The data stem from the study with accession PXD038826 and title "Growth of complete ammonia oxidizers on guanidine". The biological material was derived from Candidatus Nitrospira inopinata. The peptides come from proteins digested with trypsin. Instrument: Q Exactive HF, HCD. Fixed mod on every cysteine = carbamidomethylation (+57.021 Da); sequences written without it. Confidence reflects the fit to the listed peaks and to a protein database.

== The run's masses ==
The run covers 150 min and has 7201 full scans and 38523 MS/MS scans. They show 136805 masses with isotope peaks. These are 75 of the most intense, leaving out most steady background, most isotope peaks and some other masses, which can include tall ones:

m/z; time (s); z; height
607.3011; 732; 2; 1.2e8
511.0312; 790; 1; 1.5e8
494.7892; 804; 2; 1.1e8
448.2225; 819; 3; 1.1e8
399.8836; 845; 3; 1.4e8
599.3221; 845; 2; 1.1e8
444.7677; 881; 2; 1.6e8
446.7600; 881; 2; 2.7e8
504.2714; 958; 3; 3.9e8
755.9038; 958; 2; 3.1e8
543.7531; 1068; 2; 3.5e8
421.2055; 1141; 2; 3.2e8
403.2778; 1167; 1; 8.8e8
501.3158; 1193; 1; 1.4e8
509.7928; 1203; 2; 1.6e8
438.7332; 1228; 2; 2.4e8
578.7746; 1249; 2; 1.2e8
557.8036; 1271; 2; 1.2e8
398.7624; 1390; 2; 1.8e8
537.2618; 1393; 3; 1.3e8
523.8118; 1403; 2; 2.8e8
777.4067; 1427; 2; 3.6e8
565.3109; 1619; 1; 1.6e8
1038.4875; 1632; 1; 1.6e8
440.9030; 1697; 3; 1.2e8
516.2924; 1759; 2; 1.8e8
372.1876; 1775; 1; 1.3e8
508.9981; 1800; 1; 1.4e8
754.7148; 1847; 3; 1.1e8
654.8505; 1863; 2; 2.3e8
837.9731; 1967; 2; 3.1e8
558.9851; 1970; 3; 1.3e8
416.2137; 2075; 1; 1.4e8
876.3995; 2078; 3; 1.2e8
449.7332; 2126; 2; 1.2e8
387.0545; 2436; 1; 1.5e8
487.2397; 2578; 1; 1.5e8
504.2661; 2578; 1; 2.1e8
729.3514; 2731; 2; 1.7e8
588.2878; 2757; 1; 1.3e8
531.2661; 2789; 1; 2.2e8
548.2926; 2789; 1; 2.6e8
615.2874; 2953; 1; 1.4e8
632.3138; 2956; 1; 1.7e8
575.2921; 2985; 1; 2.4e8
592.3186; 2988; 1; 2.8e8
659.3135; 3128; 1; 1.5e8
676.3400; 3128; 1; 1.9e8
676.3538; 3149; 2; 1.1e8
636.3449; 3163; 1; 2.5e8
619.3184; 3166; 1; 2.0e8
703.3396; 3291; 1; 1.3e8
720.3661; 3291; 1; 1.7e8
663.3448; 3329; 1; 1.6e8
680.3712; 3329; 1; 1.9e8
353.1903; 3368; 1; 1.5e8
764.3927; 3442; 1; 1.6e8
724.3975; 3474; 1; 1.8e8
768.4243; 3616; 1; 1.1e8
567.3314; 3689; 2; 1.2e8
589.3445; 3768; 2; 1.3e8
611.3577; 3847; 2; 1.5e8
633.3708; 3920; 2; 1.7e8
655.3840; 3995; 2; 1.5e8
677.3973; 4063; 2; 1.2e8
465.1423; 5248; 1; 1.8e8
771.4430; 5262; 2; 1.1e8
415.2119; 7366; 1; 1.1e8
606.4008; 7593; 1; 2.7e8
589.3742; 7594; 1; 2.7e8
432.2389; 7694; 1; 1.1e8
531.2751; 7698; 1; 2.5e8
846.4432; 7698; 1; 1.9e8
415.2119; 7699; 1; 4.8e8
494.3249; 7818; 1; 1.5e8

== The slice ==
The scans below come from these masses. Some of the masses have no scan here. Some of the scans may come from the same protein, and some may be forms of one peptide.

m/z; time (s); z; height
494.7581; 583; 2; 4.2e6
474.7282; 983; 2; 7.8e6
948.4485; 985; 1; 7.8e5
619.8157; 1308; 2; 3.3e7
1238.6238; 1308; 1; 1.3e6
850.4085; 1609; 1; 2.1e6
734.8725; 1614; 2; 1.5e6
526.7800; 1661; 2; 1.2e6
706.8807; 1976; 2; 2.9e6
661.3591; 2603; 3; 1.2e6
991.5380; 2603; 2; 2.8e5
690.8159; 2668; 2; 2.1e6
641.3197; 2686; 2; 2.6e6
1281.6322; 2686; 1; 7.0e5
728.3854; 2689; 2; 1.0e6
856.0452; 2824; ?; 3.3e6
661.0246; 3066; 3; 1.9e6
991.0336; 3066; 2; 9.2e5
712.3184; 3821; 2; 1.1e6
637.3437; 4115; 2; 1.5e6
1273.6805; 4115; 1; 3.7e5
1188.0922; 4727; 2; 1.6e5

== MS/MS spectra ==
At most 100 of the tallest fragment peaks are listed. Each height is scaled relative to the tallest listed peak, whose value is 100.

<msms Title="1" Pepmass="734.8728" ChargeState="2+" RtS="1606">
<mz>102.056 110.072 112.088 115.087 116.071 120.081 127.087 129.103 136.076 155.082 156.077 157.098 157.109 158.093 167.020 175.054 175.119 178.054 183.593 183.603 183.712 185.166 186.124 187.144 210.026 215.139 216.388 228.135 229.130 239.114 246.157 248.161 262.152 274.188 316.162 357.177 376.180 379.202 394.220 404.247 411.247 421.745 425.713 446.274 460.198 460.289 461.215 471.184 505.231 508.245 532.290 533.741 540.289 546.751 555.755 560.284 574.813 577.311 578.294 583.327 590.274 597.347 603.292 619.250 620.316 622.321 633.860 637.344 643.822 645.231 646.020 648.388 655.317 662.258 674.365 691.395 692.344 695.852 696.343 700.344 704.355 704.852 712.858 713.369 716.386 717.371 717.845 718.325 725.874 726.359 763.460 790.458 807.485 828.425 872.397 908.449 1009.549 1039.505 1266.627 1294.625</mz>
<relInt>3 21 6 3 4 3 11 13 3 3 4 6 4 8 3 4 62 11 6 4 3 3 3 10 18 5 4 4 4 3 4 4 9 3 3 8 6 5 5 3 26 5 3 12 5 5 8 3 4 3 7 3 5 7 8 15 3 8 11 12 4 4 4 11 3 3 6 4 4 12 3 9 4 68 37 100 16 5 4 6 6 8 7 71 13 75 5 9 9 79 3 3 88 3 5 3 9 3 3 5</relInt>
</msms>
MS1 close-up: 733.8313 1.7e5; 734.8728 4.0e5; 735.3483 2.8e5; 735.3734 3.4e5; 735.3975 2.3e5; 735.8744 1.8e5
Assignments:
- 175.119: y1
- 246.157: y2
- 460.289: y4
- 597.347: y5
- 807.485: y7
- 404.247: y7++
- 1009.549: y9
- 583.327: y10++
- 175.054: b1
- 460.198: b3
- 662.258: b5
- 872.397: b7
- 505.231: b8++
- 555.755: b9++
- 1294.625: b11
- 157.109: y1-H2O
- 158.093: y1-NH3
- 229.130: y2-NH3
- 790.458: y7-NH3
- 574.813: y10-NH3++
- 645.231: b5-NH3
- 546.751: b9-H2O++
- 603.292: b10-H2O++
- 1266.627: a11
- 726.359: precursor-NH3++
- 102.056: E immonium
- 110.072: H immonium
- 112.088: R-NH3 immonium
Putative IDs:
#1 (carb)-MERSDPLHTIAR (40%)

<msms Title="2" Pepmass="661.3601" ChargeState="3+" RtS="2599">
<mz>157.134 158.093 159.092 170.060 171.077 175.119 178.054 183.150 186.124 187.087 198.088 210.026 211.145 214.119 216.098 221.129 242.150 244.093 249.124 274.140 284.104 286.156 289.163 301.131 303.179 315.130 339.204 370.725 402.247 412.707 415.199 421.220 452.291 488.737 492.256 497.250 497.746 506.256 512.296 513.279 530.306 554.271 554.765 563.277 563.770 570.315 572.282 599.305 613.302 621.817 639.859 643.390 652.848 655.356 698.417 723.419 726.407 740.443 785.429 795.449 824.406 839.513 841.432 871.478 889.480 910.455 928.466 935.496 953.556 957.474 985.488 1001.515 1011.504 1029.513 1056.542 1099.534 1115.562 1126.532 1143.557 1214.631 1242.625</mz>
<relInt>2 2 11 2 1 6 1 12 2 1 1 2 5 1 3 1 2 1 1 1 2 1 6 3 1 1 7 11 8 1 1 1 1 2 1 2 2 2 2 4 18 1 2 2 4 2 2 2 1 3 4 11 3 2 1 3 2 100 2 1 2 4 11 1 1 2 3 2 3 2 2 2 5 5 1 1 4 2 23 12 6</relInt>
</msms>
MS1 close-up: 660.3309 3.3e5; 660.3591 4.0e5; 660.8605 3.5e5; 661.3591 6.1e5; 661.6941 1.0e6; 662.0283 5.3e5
Assignments:
- 175.119: y1
- 289.163: y3
- 402.247: y4
- 530.306: y5
- 643.390: y6
- 740.443: y7
- 370.725: y7++
- 839.513: y8
- 953.556: y9
- 301.131: b2
- 570.315: b4
- 726.407: b6
- 841.432: b7
- 421.220: b7++
- 928.466: b8
- 1029.513: b9
- 1143.557: b10
- 572.282: b10++
- 1242.625: b11
- 621.817: b11++
- 158.093: y1-NH3
- 513.279: y5-NH3
- 723.419: y7-NH3
- 284.104: b2-NH3
- 824.406: b7-NH3
- 412.707: b7-NH3++
- 910.455: b8-H2O
- 1011.504: b9-H2O
- 506.256: b9-H2O++
- 1126.532: b10-NH3
- 563.277: b10-H2O++
- 563.770: b10-NH3++
- 613.302: b11-NH3++
- 1001.515: a9
- 1115.562: a10
- 1214.631: a11
- 655.356: precursor-H2O+++
- 183.150: internal PI-CO
- 186.124: internal NV-CO
- 198.088: internal TN-H2O
- 211.145: internal PI
- 214.119: internal NV
- 216.098: internal TN
- 242.150: internal IQ
- 339.204: internal PIQ
- 452.291: internal PIQL
- 159.092: W immonium
Putative IDs:
#1 WNLRGVDSTNVPIQLGGR (99%)

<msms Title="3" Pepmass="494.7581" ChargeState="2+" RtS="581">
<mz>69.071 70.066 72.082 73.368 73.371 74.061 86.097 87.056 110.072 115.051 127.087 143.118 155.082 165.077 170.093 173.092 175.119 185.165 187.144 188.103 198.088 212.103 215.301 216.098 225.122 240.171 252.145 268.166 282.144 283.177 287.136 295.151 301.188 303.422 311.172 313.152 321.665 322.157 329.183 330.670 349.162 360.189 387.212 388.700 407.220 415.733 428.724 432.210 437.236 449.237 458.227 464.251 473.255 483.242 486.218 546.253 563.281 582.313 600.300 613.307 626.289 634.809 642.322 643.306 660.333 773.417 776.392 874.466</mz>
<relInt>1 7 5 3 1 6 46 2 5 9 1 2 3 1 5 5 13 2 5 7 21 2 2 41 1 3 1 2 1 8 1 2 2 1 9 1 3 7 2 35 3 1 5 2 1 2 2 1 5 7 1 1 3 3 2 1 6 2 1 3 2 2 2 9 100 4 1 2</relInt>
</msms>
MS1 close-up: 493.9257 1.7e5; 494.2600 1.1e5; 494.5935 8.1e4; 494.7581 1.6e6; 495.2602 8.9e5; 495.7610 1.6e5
Assignments:
- 175.119: y1
- 449.237: y3
- 563.281: y4
- 282.144: y4++
- 660.333: y5
- 330.670: y5++
- 773.417: y6
- 387.212: y6++
- 874.466: y7
- 115.051: b1
- 216.098: b2
- 329.183: b3
- 295.151: y2-NH3
- 432.210: y3-NH3
- 546.253: y4-NH3
- 643.306: y5-NH3
- 322.157: y5-NH3++
- 198.088: b2-H2O
- 311.172: b3-H2O
- 87.056: a1
- 188.103: a2
- 301.188: a3
- 212.103: internal PN
- 349.162: internal PNH
- 486.218: internal PNHH
- 70.066: P immonium
- 74.061: T immonium
- 86.097: L/I immonium
- 110.072: H immonium
Putative IDs:
#1 (carb)-ATIPNHHR (85%)

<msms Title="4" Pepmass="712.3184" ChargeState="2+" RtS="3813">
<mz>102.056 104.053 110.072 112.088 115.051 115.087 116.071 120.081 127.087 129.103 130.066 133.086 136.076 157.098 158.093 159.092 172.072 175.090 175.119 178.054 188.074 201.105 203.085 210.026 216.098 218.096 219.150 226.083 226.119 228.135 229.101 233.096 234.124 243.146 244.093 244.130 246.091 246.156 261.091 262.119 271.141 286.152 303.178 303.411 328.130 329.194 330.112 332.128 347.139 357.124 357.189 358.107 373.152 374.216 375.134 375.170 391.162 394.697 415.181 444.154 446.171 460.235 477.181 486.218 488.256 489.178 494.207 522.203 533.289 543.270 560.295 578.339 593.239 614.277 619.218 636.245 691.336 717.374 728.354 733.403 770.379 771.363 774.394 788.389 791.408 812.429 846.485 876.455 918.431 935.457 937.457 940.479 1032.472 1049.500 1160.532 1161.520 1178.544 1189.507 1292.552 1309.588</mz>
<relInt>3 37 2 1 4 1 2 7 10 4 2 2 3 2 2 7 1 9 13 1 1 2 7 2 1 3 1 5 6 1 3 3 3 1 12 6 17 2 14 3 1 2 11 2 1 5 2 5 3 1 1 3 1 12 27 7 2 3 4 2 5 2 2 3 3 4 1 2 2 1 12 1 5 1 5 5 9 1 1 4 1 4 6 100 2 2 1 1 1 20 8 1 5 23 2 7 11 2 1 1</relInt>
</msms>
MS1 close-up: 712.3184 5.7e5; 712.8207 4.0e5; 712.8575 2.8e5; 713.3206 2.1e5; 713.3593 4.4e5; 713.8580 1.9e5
Assignments:
- 175.119: y1
- 246.156: y2
- 303.178: y3
- 374.216: y4
- 560.295: y5
- 691.336: y6
- 788.389: y7
- 394.697: y7++
- 935.457: y8
- 1049.500: y9
- 1178.544: y10
- 1309.588: y11
- 115.051: b1
- 246.091: b2
- 375.134: b3
- 489.178: b4
- 636.245: b5
- 158.093: y1-NH3
- 286.152: y3-NH3
- 357.189: y4-NH3
- 543.270: y5-NH3
- 771.363: y7-NH3
- 918.431: y8-NH3
- 1032.472: y9-NH3
- 1160.532: y10-H2O
- 1161.520: y10-NH3
- 1292.552: y11-NH3
- 357.124: b3-H2O
- 619.218: b5-NH3
- 218.096: a2
- 347.139: a3
- 201.105: internal PM-CO
- 216.098: internal EN-CO
- 226.083: internal EN-H2O
- 229.101: internal PM
- 233.096: internal ME-CO
- 234.124: internal NF-CO
- 244.093: internal EN
- 261.091: internal ME
- 262.119: internal NF
- 373.152: internal ENF-H2O
- 391.162: internal ENF
- 415.181: internal PMW
- 486.218: internal PMWA
- 522.203: internal MENF
- 614.277: internal PMWAGA
- 102.056: E immonium
- 104.053: M immonium
- 112.088: R-NH3 immonium
- 120.081: F immonium
- 159.092: W immonium
Putative IDs:
#1 (carb)-AMENFPMWAGAR (85%)

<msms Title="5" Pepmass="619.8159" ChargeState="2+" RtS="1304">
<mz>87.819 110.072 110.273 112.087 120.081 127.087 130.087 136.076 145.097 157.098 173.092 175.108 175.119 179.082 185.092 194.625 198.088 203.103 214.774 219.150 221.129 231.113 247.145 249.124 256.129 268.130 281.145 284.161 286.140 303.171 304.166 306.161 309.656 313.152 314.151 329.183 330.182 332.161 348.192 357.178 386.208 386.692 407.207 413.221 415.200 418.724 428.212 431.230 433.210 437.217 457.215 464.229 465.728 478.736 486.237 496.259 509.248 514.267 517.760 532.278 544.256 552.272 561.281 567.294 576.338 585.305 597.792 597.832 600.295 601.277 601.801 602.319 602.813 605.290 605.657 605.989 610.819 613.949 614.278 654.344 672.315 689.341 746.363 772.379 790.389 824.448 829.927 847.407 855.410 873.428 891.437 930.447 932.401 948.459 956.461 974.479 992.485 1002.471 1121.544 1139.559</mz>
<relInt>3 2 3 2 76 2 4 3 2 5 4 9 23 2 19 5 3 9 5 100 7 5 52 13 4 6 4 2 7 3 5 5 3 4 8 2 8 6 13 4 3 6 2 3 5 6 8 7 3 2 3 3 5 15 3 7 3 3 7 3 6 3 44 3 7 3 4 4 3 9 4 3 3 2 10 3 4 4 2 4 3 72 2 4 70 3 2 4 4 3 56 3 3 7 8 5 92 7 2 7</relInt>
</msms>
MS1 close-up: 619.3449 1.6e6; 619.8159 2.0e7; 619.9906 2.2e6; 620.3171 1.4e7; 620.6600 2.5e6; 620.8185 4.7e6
Assignments:
- 175.119: y1
- 306.161: y2
- 407.207: y3
- 464.229: y4
- 561.281: y5
- 309.656: y6++
- 689.341: y7
- 790.389: y8
- 891.437: y9
- 992.485: y10
- 1139.559: y11
- 247.145: b2
- 348.192: b3
- 544.256: y5-NH3
- 600.295: y6-H2O
- 601.277: y6-NH3
- 672.315: y7-NH3
- 772.379: y8-H2O
- 386.692: y8-H2O++
- 873.428: y9-H2O
- 437.217: y9-H2O++
- 974.479: y10-H2O
- 1121.544: y11-H2O
- 330.182: b3-H2O
- 431.230: b4-H2O
- 532.278: b5-H2O
- 219.150: a2
- 145.097: internal TA-CO
- 173.092: internal TA
- 175.108: internal TT-CO
- 185.092: internal TT-H2O
- 203.103: internal TT
- 221.129: internal FT-CO
- 231.113: internal FT-H2O
- 249.124: internal FT
- 256.129: internal PGT
- 313.152: internal GPGT
- 112.087: R-NH3 immonium
- 120.081: F immonium
Putative IDs:
#1 VFTTTAGPGTMR (99%)

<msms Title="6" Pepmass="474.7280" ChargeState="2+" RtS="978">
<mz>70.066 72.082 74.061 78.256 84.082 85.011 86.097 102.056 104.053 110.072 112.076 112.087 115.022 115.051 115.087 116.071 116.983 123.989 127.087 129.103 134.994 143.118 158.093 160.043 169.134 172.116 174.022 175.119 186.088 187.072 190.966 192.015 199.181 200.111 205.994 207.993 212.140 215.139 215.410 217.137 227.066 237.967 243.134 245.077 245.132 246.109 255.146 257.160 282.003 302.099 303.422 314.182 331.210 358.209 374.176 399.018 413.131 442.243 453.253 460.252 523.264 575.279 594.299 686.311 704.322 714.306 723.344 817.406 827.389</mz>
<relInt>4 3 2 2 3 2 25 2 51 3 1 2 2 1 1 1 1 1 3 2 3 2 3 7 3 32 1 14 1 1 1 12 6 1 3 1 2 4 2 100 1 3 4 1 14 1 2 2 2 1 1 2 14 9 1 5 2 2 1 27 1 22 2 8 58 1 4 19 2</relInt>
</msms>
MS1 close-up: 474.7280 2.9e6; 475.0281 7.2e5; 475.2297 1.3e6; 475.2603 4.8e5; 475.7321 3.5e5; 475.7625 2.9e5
Assignments:
- 175.119: y1
- 331.210: y3
- 460.252: y4
- 575.279: y5
- 704.322: y6
- 817.406: y7
- 245.132: b2
- 374.176: b3
- 158.093: y1-NH3
- 257.160: y2-NH3
- 314.182: y3-NH3
- 442.243: y4-H2O
- 686.311: y6-H2O
- 217.137: a2
- 187.072: internal EG
- 215.139: internal LE-CO
- 227.066: internal ED-H2O
- 243.134: internal LE
- 245.077: internal ED
- 302.099: internal DEG
- 72.082: V immonium
- 86.097: L/I immonium
- 102.056: E immonium
- 104.053: M immonium
- 112.087: R-NH3 immonium
Putative IDs:
#1 MLEDEGVR (99%)

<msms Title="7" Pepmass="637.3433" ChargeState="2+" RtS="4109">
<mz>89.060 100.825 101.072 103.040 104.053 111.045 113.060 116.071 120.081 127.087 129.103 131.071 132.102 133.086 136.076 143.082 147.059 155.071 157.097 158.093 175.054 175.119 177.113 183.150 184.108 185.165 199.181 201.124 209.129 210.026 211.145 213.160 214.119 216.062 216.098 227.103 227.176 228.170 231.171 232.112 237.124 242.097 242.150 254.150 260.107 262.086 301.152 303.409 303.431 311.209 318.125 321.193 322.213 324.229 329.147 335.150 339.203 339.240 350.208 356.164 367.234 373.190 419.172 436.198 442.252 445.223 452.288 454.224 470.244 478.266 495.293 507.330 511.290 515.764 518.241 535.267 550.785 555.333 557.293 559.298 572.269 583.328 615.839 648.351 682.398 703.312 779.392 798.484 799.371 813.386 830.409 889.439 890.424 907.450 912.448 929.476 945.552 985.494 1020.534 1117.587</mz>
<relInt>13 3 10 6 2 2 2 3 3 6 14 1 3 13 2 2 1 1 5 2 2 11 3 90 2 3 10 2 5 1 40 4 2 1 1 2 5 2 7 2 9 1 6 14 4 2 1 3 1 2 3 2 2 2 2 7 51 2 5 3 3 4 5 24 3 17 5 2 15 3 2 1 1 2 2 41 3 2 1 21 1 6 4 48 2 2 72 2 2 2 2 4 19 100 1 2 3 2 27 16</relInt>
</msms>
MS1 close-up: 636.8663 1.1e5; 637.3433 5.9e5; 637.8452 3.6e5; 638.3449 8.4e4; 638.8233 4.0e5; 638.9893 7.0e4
Assignments:
- 175.119: y1
- 335.150: y2
- 436.198: y3
- 535.267: y4
- 648.351: y5
- 779.392: y6
- 907.450: y7
- 454.224: y7++
- 1020.534: y8
- 1117.587: y9
- 559.298: y9++
- 157.097: b1
- 254.150: b2
- 367.234: b3
- 495.293: b4
- 158.093: y1-NH3
- 318.125: y2-NH3
- 419.172: y3-NH3
- 518.241: y4-NH3
- 889.439: y7-H2O
- 890.424: y7-NH3
- 445.223: y7-H2O++
- 550.785: y9-NH3++
- 478.266: b4-NH3
- 129.103: a1
- 339.240: a3
- 183.150: internal PI-CO
- 185.165: internal IV-CO
- 201.124: internal VT
- 211.145: internal PI
- 213.160: internal IV
- 232.112: internal QM-CO
- 242.150: internal IQ
- 260.107: internal QM
- 262.086: internal TC
- 339.203: internal PIQ
- 373.190: internal IQM
- 470.244: internal PIQM
- 583.328: internal PIQMI
- 682.398: internal PIQMIV
- 101.072: Q immonium
- 104.053: M immonium
Putative IDs:
#1 (carb)-LPIQMIVTCR (85%)

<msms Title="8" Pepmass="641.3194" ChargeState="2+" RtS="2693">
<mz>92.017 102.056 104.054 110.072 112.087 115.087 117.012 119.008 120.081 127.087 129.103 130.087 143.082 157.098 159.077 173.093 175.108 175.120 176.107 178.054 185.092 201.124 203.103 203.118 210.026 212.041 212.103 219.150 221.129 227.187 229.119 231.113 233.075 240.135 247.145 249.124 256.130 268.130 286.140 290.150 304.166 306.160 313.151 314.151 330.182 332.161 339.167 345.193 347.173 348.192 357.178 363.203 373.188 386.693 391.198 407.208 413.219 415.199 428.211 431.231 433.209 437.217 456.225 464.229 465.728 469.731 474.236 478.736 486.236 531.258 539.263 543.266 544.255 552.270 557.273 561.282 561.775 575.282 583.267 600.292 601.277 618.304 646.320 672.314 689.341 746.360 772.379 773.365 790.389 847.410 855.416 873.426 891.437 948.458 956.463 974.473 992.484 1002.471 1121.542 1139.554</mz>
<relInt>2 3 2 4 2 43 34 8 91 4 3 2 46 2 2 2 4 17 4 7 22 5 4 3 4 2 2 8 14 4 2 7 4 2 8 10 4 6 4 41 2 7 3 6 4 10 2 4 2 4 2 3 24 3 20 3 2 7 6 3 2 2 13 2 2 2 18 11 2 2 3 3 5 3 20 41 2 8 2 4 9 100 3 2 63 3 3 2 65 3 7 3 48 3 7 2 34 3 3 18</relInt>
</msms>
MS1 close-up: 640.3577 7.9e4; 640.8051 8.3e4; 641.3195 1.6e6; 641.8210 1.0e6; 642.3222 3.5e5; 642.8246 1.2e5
Against scan 5, this peptide measures about 43.01 Da heavier. Recurring here: scan 5's y3, y4, y5, y7, y8, y9, y10 and y11. Shifted by that mass: scan 5's b2 to 290.150, b3 to 391.198.
Assignments:
- 175.120: y1
- 306.160: y2
- 407.208: y3
- 464.229: y4
- 561.282: y5
- 618.304: y6
- 689.341: y7
- 790.389: y8
- 891.437: y9
- 992.484: y10
- 1139.554: y11
- 143.082: b1
- 290.150: b2
- 391.198: b3
- 543.266: y5-H2O
- 544.255: y5-NH3
- 600.292: y6-H2O
- 601.277: y6-NH3
- 672.314: y7-NH3
- 772.379: y8-H2O
- 773.365: y8-NH3
- 386.693: y8-H2O++
- 873.426: y9-H2O
- 437.217: y9-H2O++
- 974.473: y10-H2O
- 1121.542: y11-H2O
- 373.188: b3-H2O
- 474.236: b4-H2O
- 575.282: b5-H2O
- 646.320: b6-H2O
- 115.087: a1
- 363.203: a3
- 159.077: internal GT
- 173.093: internal TA
- 175.108: internal TT-CO
- 185.092: internal TT-H2O
- 203.103: internal TT
- 212.103: internal GPG
- 221.129: internal FT-CO
- 231.113: internal FT-H2O
- 249.124: internal FT
- 256.130: internal PGT
- 313.151: internal GPGT
- 104.054: M immonium
- 112.087: R-NH3 immonium
- 120.081: F immonium
Putative IDs:
#1 (carb)-VFTTTAGPGTMR (90%)

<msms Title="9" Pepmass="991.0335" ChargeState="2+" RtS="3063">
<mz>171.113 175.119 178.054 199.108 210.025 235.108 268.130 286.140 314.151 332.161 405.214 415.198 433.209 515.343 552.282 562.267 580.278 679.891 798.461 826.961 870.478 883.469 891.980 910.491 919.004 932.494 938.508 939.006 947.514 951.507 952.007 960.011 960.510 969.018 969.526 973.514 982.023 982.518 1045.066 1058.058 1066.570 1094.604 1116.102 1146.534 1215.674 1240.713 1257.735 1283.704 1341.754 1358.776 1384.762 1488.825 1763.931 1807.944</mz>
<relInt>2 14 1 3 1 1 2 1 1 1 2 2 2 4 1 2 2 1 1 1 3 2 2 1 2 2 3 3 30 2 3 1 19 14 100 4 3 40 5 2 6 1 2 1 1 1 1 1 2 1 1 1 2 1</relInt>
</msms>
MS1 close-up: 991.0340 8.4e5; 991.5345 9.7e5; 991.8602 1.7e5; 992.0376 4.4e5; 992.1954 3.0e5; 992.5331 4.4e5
Assignments: no ion series assigned
Putative IDs: unassigned

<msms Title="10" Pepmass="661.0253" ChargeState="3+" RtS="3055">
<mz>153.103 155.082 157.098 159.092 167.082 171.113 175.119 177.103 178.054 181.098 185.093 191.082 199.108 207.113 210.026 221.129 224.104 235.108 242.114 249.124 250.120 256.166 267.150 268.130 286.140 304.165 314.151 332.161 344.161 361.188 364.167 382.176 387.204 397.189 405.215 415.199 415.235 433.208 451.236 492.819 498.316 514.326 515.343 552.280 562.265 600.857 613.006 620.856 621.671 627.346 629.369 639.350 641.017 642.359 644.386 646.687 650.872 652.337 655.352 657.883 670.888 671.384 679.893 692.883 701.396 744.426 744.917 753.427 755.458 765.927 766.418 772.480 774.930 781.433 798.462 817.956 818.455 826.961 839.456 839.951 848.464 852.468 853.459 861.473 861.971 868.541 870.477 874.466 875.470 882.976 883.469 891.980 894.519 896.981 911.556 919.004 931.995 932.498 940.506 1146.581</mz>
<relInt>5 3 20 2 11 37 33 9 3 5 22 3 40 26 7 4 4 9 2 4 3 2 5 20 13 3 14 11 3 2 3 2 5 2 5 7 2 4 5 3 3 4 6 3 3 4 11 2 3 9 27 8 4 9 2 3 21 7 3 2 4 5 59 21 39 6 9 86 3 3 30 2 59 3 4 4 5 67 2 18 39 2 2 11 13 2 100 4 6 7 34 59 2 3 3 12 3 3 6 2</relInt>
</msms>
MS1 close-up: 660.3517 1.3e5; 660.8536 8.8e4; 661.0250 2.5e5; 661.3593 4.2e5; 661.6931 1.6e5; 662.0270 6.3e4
Assignments: no ion series assigned
Putative IDs: unassigned

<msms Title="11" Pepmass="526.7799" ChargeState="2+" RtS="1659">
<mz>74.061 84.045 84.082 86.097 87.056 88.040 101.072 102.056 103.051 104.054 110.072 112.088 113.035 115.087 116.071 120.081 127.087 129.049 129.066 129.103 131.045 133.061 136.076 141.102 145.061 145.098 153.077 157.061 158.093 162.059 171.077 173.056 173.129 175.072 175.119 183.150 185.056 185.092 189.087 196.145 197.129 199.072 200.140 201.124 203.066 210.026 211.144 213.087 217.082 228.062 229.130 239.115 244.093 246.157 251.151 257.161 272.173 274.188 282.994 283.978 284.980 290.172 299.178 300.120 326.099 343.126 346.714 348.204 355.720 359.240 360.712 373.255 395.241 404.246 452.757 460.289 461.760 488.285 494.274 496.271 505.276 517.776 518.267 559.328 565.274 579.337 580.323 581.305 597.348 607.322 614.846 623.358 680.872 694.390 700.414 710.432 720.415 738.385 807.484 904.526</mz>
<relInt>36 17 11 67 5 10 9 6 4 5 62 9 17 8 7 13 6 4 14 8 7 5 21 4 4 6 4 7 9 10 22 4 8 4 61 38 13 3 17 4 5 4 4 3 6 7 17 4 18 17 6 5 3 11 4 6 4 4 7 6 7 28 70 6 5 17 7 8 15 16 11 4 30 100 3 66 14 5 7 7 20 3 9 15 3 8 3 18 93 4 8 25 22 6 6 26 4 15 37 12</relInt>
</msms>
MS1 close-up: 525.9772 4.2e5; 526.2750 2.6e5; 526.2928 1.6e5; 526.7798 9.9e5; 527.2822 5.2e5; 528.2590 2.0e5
Assignments:
- 175.119: y1
- 246.157: y2
- 359.240: y3
- 460.289: y4
- 597.348: y5
- 299.178: y5++
- 710.432: y6
- 355.720: y6++
- 807.484: y7
- 404.246: y7++
- 461.760: y8++
- 131.045: b1
- 343.126: b3
- 158.093: y1-NH3
- 229.130: y2-NH3
- 579.337: y5-H2O
- 580.323: y5-NH3
- 290.172: y5-H2O++
- 346.714: y6-H2O++
- 395.241: y7-H2O++
- 452.757: y8-H2O++
- 228.062: b2-H2O
- 103.051: a1
- 517.776: precursor-H2O++
- 518.267: precursor-NH3++
- 183.150: internal PL-CO
- 185.092: internal DP-CO
- 211.144: internal PL
- 213.087: internal DP
- 239.115: internal HT
- 251.151: internal LH
- 348.204: internal PLH
- 74.061: T immonium
- 86.097: L/I immonium
- 88.040: D immonium
- 110.072: H immonium
- 112.088: R-NH3 immonium
Putative IDs:
#1 (carb)-SDPLHTIAR (90%)

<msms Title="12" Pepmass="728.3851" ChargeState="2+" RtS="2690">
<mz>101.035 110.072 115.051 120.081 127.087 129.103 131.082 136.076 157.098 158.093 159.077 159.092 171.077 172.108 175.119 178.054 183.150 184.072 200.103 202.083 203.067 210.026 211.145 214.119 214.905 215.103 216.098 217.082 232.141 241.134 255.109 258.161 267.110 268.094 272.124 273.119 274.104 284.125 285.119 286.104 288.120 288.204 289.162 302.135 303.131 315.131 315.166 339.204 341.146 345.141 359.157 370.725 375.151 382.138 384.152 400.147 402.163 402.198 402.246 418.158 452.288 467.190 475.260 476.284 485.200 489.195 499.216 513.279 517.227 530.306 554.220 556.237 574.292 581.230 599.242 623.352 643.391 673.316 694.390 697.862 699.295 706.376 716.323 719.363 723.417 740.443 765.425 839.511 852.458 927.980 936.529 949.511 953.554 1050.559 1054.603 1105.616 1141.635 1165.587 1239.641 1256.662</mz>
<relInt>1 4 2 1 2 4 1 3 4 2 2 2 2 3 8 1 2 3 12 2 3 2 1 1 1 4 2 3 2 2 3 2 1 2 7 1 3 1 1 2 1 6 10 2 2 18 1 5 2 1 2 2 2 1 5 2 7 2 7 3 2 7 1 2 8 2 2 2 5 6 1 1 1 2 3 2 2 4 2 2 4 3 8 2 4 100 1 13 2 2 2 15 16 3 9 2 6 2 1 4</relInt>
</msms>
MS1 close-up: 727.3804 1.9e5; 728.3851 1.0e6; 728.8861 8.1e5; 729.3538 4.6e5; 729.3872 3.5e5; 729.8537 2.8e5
Compared with scan 2, the neutral mass is about 526.30 Da lighter. Recurring here: that scan's y3, y4, y5, y6, y7, y7++, y8 and y9. Shifted by that mass: scan 2's b6 to 200.103 (b2 here), b7 to 315.131 (b3 here), b8 to 402.163 (b4 here), b11 to 716.323 (b7 here).
Assignments:
- 175.119: y1
- 232.141: y2
- 289.162: y3
- 402.246: y4
- 530.306: y5
- 643.391: y6
- 740.443: y7
- 370.725: y7++
- 839.511: y8
- 953.554: y9
- 1054.603: y10
- 1141.635: y11
- 1256.662: y12
- 101.035: b1
- 200.103: b2
- 315.131: b3
- 402.163: b4
- 716.323: b7
- 158.093: y1-NH3
- 513.279: y5-NH3
- 723.417: y7-NH3
- 936.529: y9-NH3
- 1239.641: y12-NH3
- 384.152: b4-H2O
- 485.200: b5-H2O
- 599.242: b6-H2O
- 699.295: b7-NH3
- 172.108: a2
- 115.051: internal GG
- 183.150: internal PI-CO
- 203.067: internal DS
- 211.145: internal PI
- 214.119: internal NV
- 215.103: internal VD
- 216.098: internal TN
- 284.125: internal VDS-H2O
- 285.119: internal STN-H2O
- 302.135: internal VDS
- 303.131: internal STN
- 315.166: internal TNV
- 339.204: internal PIQ
- 402.198: internal STNV
- 418.158: internal DSTN
- 452.288: internal PIQL
Putative IDs:
#1 (carb)-GVDSTNVPIQLGGR (85%)

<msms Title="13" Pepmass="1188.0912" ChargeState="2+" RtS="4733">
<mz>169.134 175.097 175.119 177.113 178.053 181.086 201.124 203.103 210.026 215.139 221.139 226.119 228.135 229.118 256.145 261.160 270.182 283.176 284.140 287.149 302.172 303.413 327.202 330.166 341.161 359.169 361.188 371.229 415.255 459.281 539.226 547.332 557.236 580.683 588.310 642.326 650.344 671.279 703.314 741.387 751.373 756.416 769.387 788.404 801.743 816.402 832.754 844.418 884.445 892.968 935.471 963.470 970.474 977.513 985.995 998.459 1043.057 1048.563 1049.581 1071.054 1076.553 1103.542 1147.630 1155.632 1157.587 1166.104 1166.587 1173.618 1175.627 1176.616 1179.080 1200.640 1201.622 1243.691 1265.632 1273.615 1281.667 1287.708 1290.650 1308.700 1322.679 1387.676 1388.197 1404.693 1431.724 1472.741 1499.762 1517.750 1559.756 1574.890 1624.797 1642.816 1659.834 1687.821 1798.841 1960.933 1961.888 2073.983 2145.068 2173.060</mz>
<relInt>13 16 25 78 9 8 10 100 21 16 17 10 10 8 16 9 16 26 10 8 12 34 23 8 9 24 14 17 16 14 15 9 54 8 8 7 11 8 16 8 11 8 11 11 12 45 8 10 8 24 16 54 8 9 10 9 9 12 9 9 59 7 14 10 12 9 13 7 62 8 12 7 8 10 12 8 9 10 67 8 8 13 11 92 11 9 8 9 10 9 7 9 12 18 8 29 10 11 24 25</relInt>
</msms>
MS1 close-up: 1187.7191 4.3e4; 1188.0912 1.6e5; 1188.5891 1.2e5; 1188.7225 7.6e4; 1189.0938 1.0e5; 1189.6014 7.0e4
Assignments:
- 203.103: y2
- 302.172: y3
- 415.255: y4
- 1559.756: y14
- 359.169: b3
- 703.314: b6
- 816.402: b7
- 963.470: b8
- 1076.553: b9
- 1175.627: b10
- 588.310: b10++
- 1290.650: b11
- 1404.693: b12
- 751.373: b13++
- 1687.821: b14
- 844.418: b14++
- 1960.933: b17
- 2073.983: b18
- 2173.060: b19
- 341.161: b3-H2O
- 1273.615: b11-NH3
- 1387.676: b12-NH3
- 788.404: a7
- 935.471: a8
- 1048.563: a9
- 1147.630: a10
- 1659.834: a14
- 2145.068: a19
- 1179.080: precursor-H2O++
- 201.124: internal DI-CO
- 229.118: internal DI
- 256.145: internal PW-CO
- 261.160: internal LF
- 284.140: internal PW
- 330.166: internal TDI
- 557.236: internal PWGTD
Putative IDs:
#1 RSDGTWLFLVDNPWGTDIVPS (99%)

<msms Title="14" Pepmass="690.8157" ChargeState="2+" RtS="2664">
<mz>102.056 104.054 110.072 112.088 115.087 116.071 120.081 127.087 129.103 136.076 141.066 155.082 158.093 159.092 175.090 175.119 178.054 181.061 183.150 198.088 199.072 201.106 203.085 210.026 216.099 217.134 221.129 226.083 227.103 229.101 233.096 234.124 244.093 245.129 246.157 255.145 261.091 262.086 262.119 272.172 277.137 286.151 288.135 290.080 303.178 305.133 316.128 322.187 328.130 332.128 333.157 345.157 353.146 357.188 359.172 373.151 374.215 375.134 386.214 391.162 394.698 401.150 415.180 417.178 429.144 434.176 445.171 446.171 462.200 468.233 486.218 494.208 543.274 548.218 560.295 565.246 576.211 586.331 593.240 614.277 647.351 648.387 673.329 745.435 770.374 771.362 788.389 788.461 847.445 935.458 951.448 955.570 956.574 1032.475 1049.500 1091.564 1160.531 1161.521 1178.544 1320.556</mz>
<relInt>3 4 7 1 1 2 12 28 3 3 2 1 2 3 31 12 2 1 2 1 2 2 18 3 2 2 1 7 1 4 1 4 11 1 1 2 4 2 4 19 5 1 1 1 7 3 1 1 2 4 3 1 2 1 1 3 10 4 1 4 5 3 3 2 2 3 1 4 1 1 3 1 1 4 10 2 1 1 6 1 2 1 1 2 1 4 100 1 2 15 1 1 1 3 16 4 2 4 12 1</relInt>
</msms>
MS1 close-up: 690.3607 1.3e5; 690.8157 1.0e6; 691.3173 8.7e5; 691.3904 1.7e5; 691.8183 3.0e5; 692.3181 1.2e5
Compared with scan 4, the neutral mass is about 43.01 Da lighter. The peaks in common include scan 4's y3, y4, y5, y7, y7++, y8, y9 and y10. Moved by the same mass: that scan's b2 to 203.085, b3 to 332.128, b4 to 446.171, b5 to 593.240.
Assignments:
- 175.119: y1
- 246.157: y2
- 303.178: y3
- 374.215: y4
- 560.295: y5
- 788.389: y7
- 394.698: y7++
- 935.458: y8
- 468.233: y8++
- 1049.500: y9
- 1178.544: y10
- 203.085: b2
- 332.128: b3
- 446.171: b4
- 593.240: b5
- 158.093: y1-NH3
- 286.151: y3-NH3
- 357.188: y4-NH3
- 543.274: y5-NH3
- 771.362: y7-NH3
- 1032.475: y9-NH3
- 1160.531: y10-H2O
- 1161.521: y10-NH3
- 429.144: b4-NH3
- 576.211: b5-NH3
- 175.090: a2
- 565.246: a5
- 201.106: internal PM-CO
- 216.099: internal EN-CO
- 217.134: internal FP-CO
- 226.083: internal EN-H2O
- 229.101: internal PM
- 233.096: internal ME-CO
- 234.124: internal NF-CO
- 244.093: internal EN
- 245.129: internal FP
- 261.091: internal ME
- 262.119: internal NF
- 359.172: internal NFP
- 373.151: internal ENF-H2O
- 375.134: internal MEN
- 391.162: internal ENF
- 415.180: internal PMW
- 486.218: internal PMWA
- 614.277: internal PMWAGA
- 102.056: E immonium
- 104.054: M immonium
- 112.088: R-NH3 immonium
- 120.081: F immonium
- 159.092: W immonium
Putative IDs:
#1 AMENFPMWAGAR (99%)

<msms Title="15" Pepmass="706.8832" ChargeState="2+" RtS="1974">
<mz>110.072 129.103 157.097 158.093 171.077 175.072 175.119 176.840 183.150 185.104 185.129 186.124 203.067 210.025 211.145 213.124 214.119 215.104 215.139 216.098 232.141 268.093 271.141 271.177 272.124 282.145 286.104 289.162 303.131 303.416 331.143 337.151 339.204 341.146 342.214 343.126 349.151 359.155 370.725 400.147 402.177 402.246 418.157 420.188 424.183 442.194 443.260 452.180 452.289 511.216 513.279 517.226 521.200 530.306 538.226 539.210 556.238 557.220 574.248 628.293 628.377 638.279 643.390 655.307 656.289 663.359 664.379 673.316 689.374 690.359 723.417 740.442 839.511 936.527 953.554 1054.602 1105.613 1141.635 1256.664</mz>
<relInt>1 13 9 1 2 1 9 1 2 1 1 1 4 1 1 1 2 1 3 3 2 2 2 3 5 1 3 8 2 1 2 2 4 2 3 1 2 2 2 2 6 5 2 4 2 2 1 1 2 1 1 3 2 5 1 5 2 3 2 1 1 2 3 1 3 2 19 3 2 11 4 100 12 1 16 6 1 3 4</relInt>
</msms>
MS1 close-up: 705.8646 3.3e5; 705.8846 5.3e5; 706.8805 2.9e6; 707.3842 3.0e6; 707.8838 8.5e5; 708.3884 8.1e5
Against scan 12, this peptide measures about 43.00 Da lighter. Recurring here: that scan's y6, y7, y7++, y8, y9, y10, y11 and y12. Moved by the same mass: that scan's b2 to 157.097, b3 to 272.124, b4 to 359.155, b7 to 673.316.
Assignments:
- 175.119: y1
- 232.141: y2
- 289.162: y3
- 402.246: y4
- 530.306: y5
- 643.390: y6
- 740.442: y7
- 370.725: y7++
- 839.511: y8
- 953.554: y9
- 1054.602: y10
- 1141.635: y11
- 1256.664: y12
- 157.097: b2
- 272.124: b3
- 359.155: b4
- 574.248: b6
- 673.316: b7
- 158.093: y1-NH3
- 513.279: y5-NH3
- 723.417: y7-NH3
- 936.527: y9-NH3
- 341.146: b4-H2O
- 442.194: b5-H2O
- 556.238: b6-H2O
- 557.220: b6-NH3
- 655.307: b7-H2O
- 656.289: b7-NH3
- 129.103: a2
- 175.072: internal DS-CO
- 183.150: internal PI-CO
- 186.124: internal NV-CO
- 203.067: internal DS
- 211.145: internal PI
- 214.119: internal NV
- 215.104: internal VD
- 216.098: internal TN
- 303.131: internal STN
- 339.204: internal PIQ
- 418.157: internal DSTN
- 452.289: internal PIQL
Putative IDs:
#1 GVDSTNVPIQLGGR (99%)

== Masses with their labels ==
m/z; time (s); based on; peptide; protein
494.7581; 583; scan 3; (carb)-ATIPNHHR; porA
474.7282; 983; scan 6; MLEDEGVR; porA
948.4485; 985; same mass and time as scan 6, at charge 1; MLEDEGVR; porA
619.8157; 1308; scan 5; VFTTTAGPGTMR; porA
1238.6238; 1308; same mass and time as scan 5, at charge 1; VFTTTAGPGTMR; porA
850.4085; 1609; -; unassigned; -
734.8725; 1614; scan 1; (carb)-MERSDPLHTIAR (only a guess); SnoaL-like domain-containing protein (A0A0S4KQV6), if the peptide is right
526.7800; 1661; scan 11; (carb)-SDPLHTIAR; SnoaL-like domain-containing protein (A0A0S4KQV6)
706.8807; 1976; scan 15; GVDSTNVPIQLGGR; SnoaL-like domain-containing protein (A0A0S4KQV6)
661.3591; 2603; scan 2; WNLRGVDSTNVPIQLGGR; SnoaL-like domain-containing protein (A0A0S4KQV6)
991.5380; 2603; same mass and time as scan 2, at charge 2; WNLRGVDSTNVPIQLGGR; SnoaL-like domain-containing protein (A0A0S4KQV6)
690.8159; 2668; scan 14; AMENFPMWAGAR; porA
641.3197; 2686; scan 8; (carb)-VFTTTAGPGTMR; porA
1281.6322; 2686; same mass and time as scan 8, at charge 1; (carb)-VFTTTAGPGTMR; porA
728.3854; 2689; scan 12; (carb)-GVDSTNVPIQLGGR; SnoaL-like domain-containing protein (A0A0S4KQV6)
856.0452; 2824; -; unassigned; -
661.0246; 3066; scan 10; unassigned; -
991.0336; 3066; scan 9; unassigned; -
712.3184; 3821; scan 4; (carb)-AMENFPMWAGAR; porA
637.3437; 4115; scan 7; (carb)-LPIQMIVTCR; porA
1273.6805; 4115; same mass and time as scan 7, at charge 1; (carb)-LPIQMIVTCR; porA
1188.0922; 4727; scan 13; RSDGTWLFLVDNPWGTDIVPS; SnoaL-like domain-containing protein (A0A0S4KQV6)

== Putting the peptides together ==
- Scans 2, 11, 12, 13 and 15: 4 peptides of SnoaL-like domain-containing protein (NITINOP_1168, A0A0S4KQV6, Candidatus Nitrospira). These scans cover residues 4-12, 83-100 and 108-128 of its 128 residues. Scan 1 may belong here too.
- Scans 3, 4, 5, 6, 7, 8 and 14: 5 peptides of Pyruvate:ferredoxin oxidoreductase, alpha subunit (porA, A0A0S4KTI0, Candidatus Nitrospira). These scans cover residues 103-136, 307-314 and 358-365 of its 403 residues.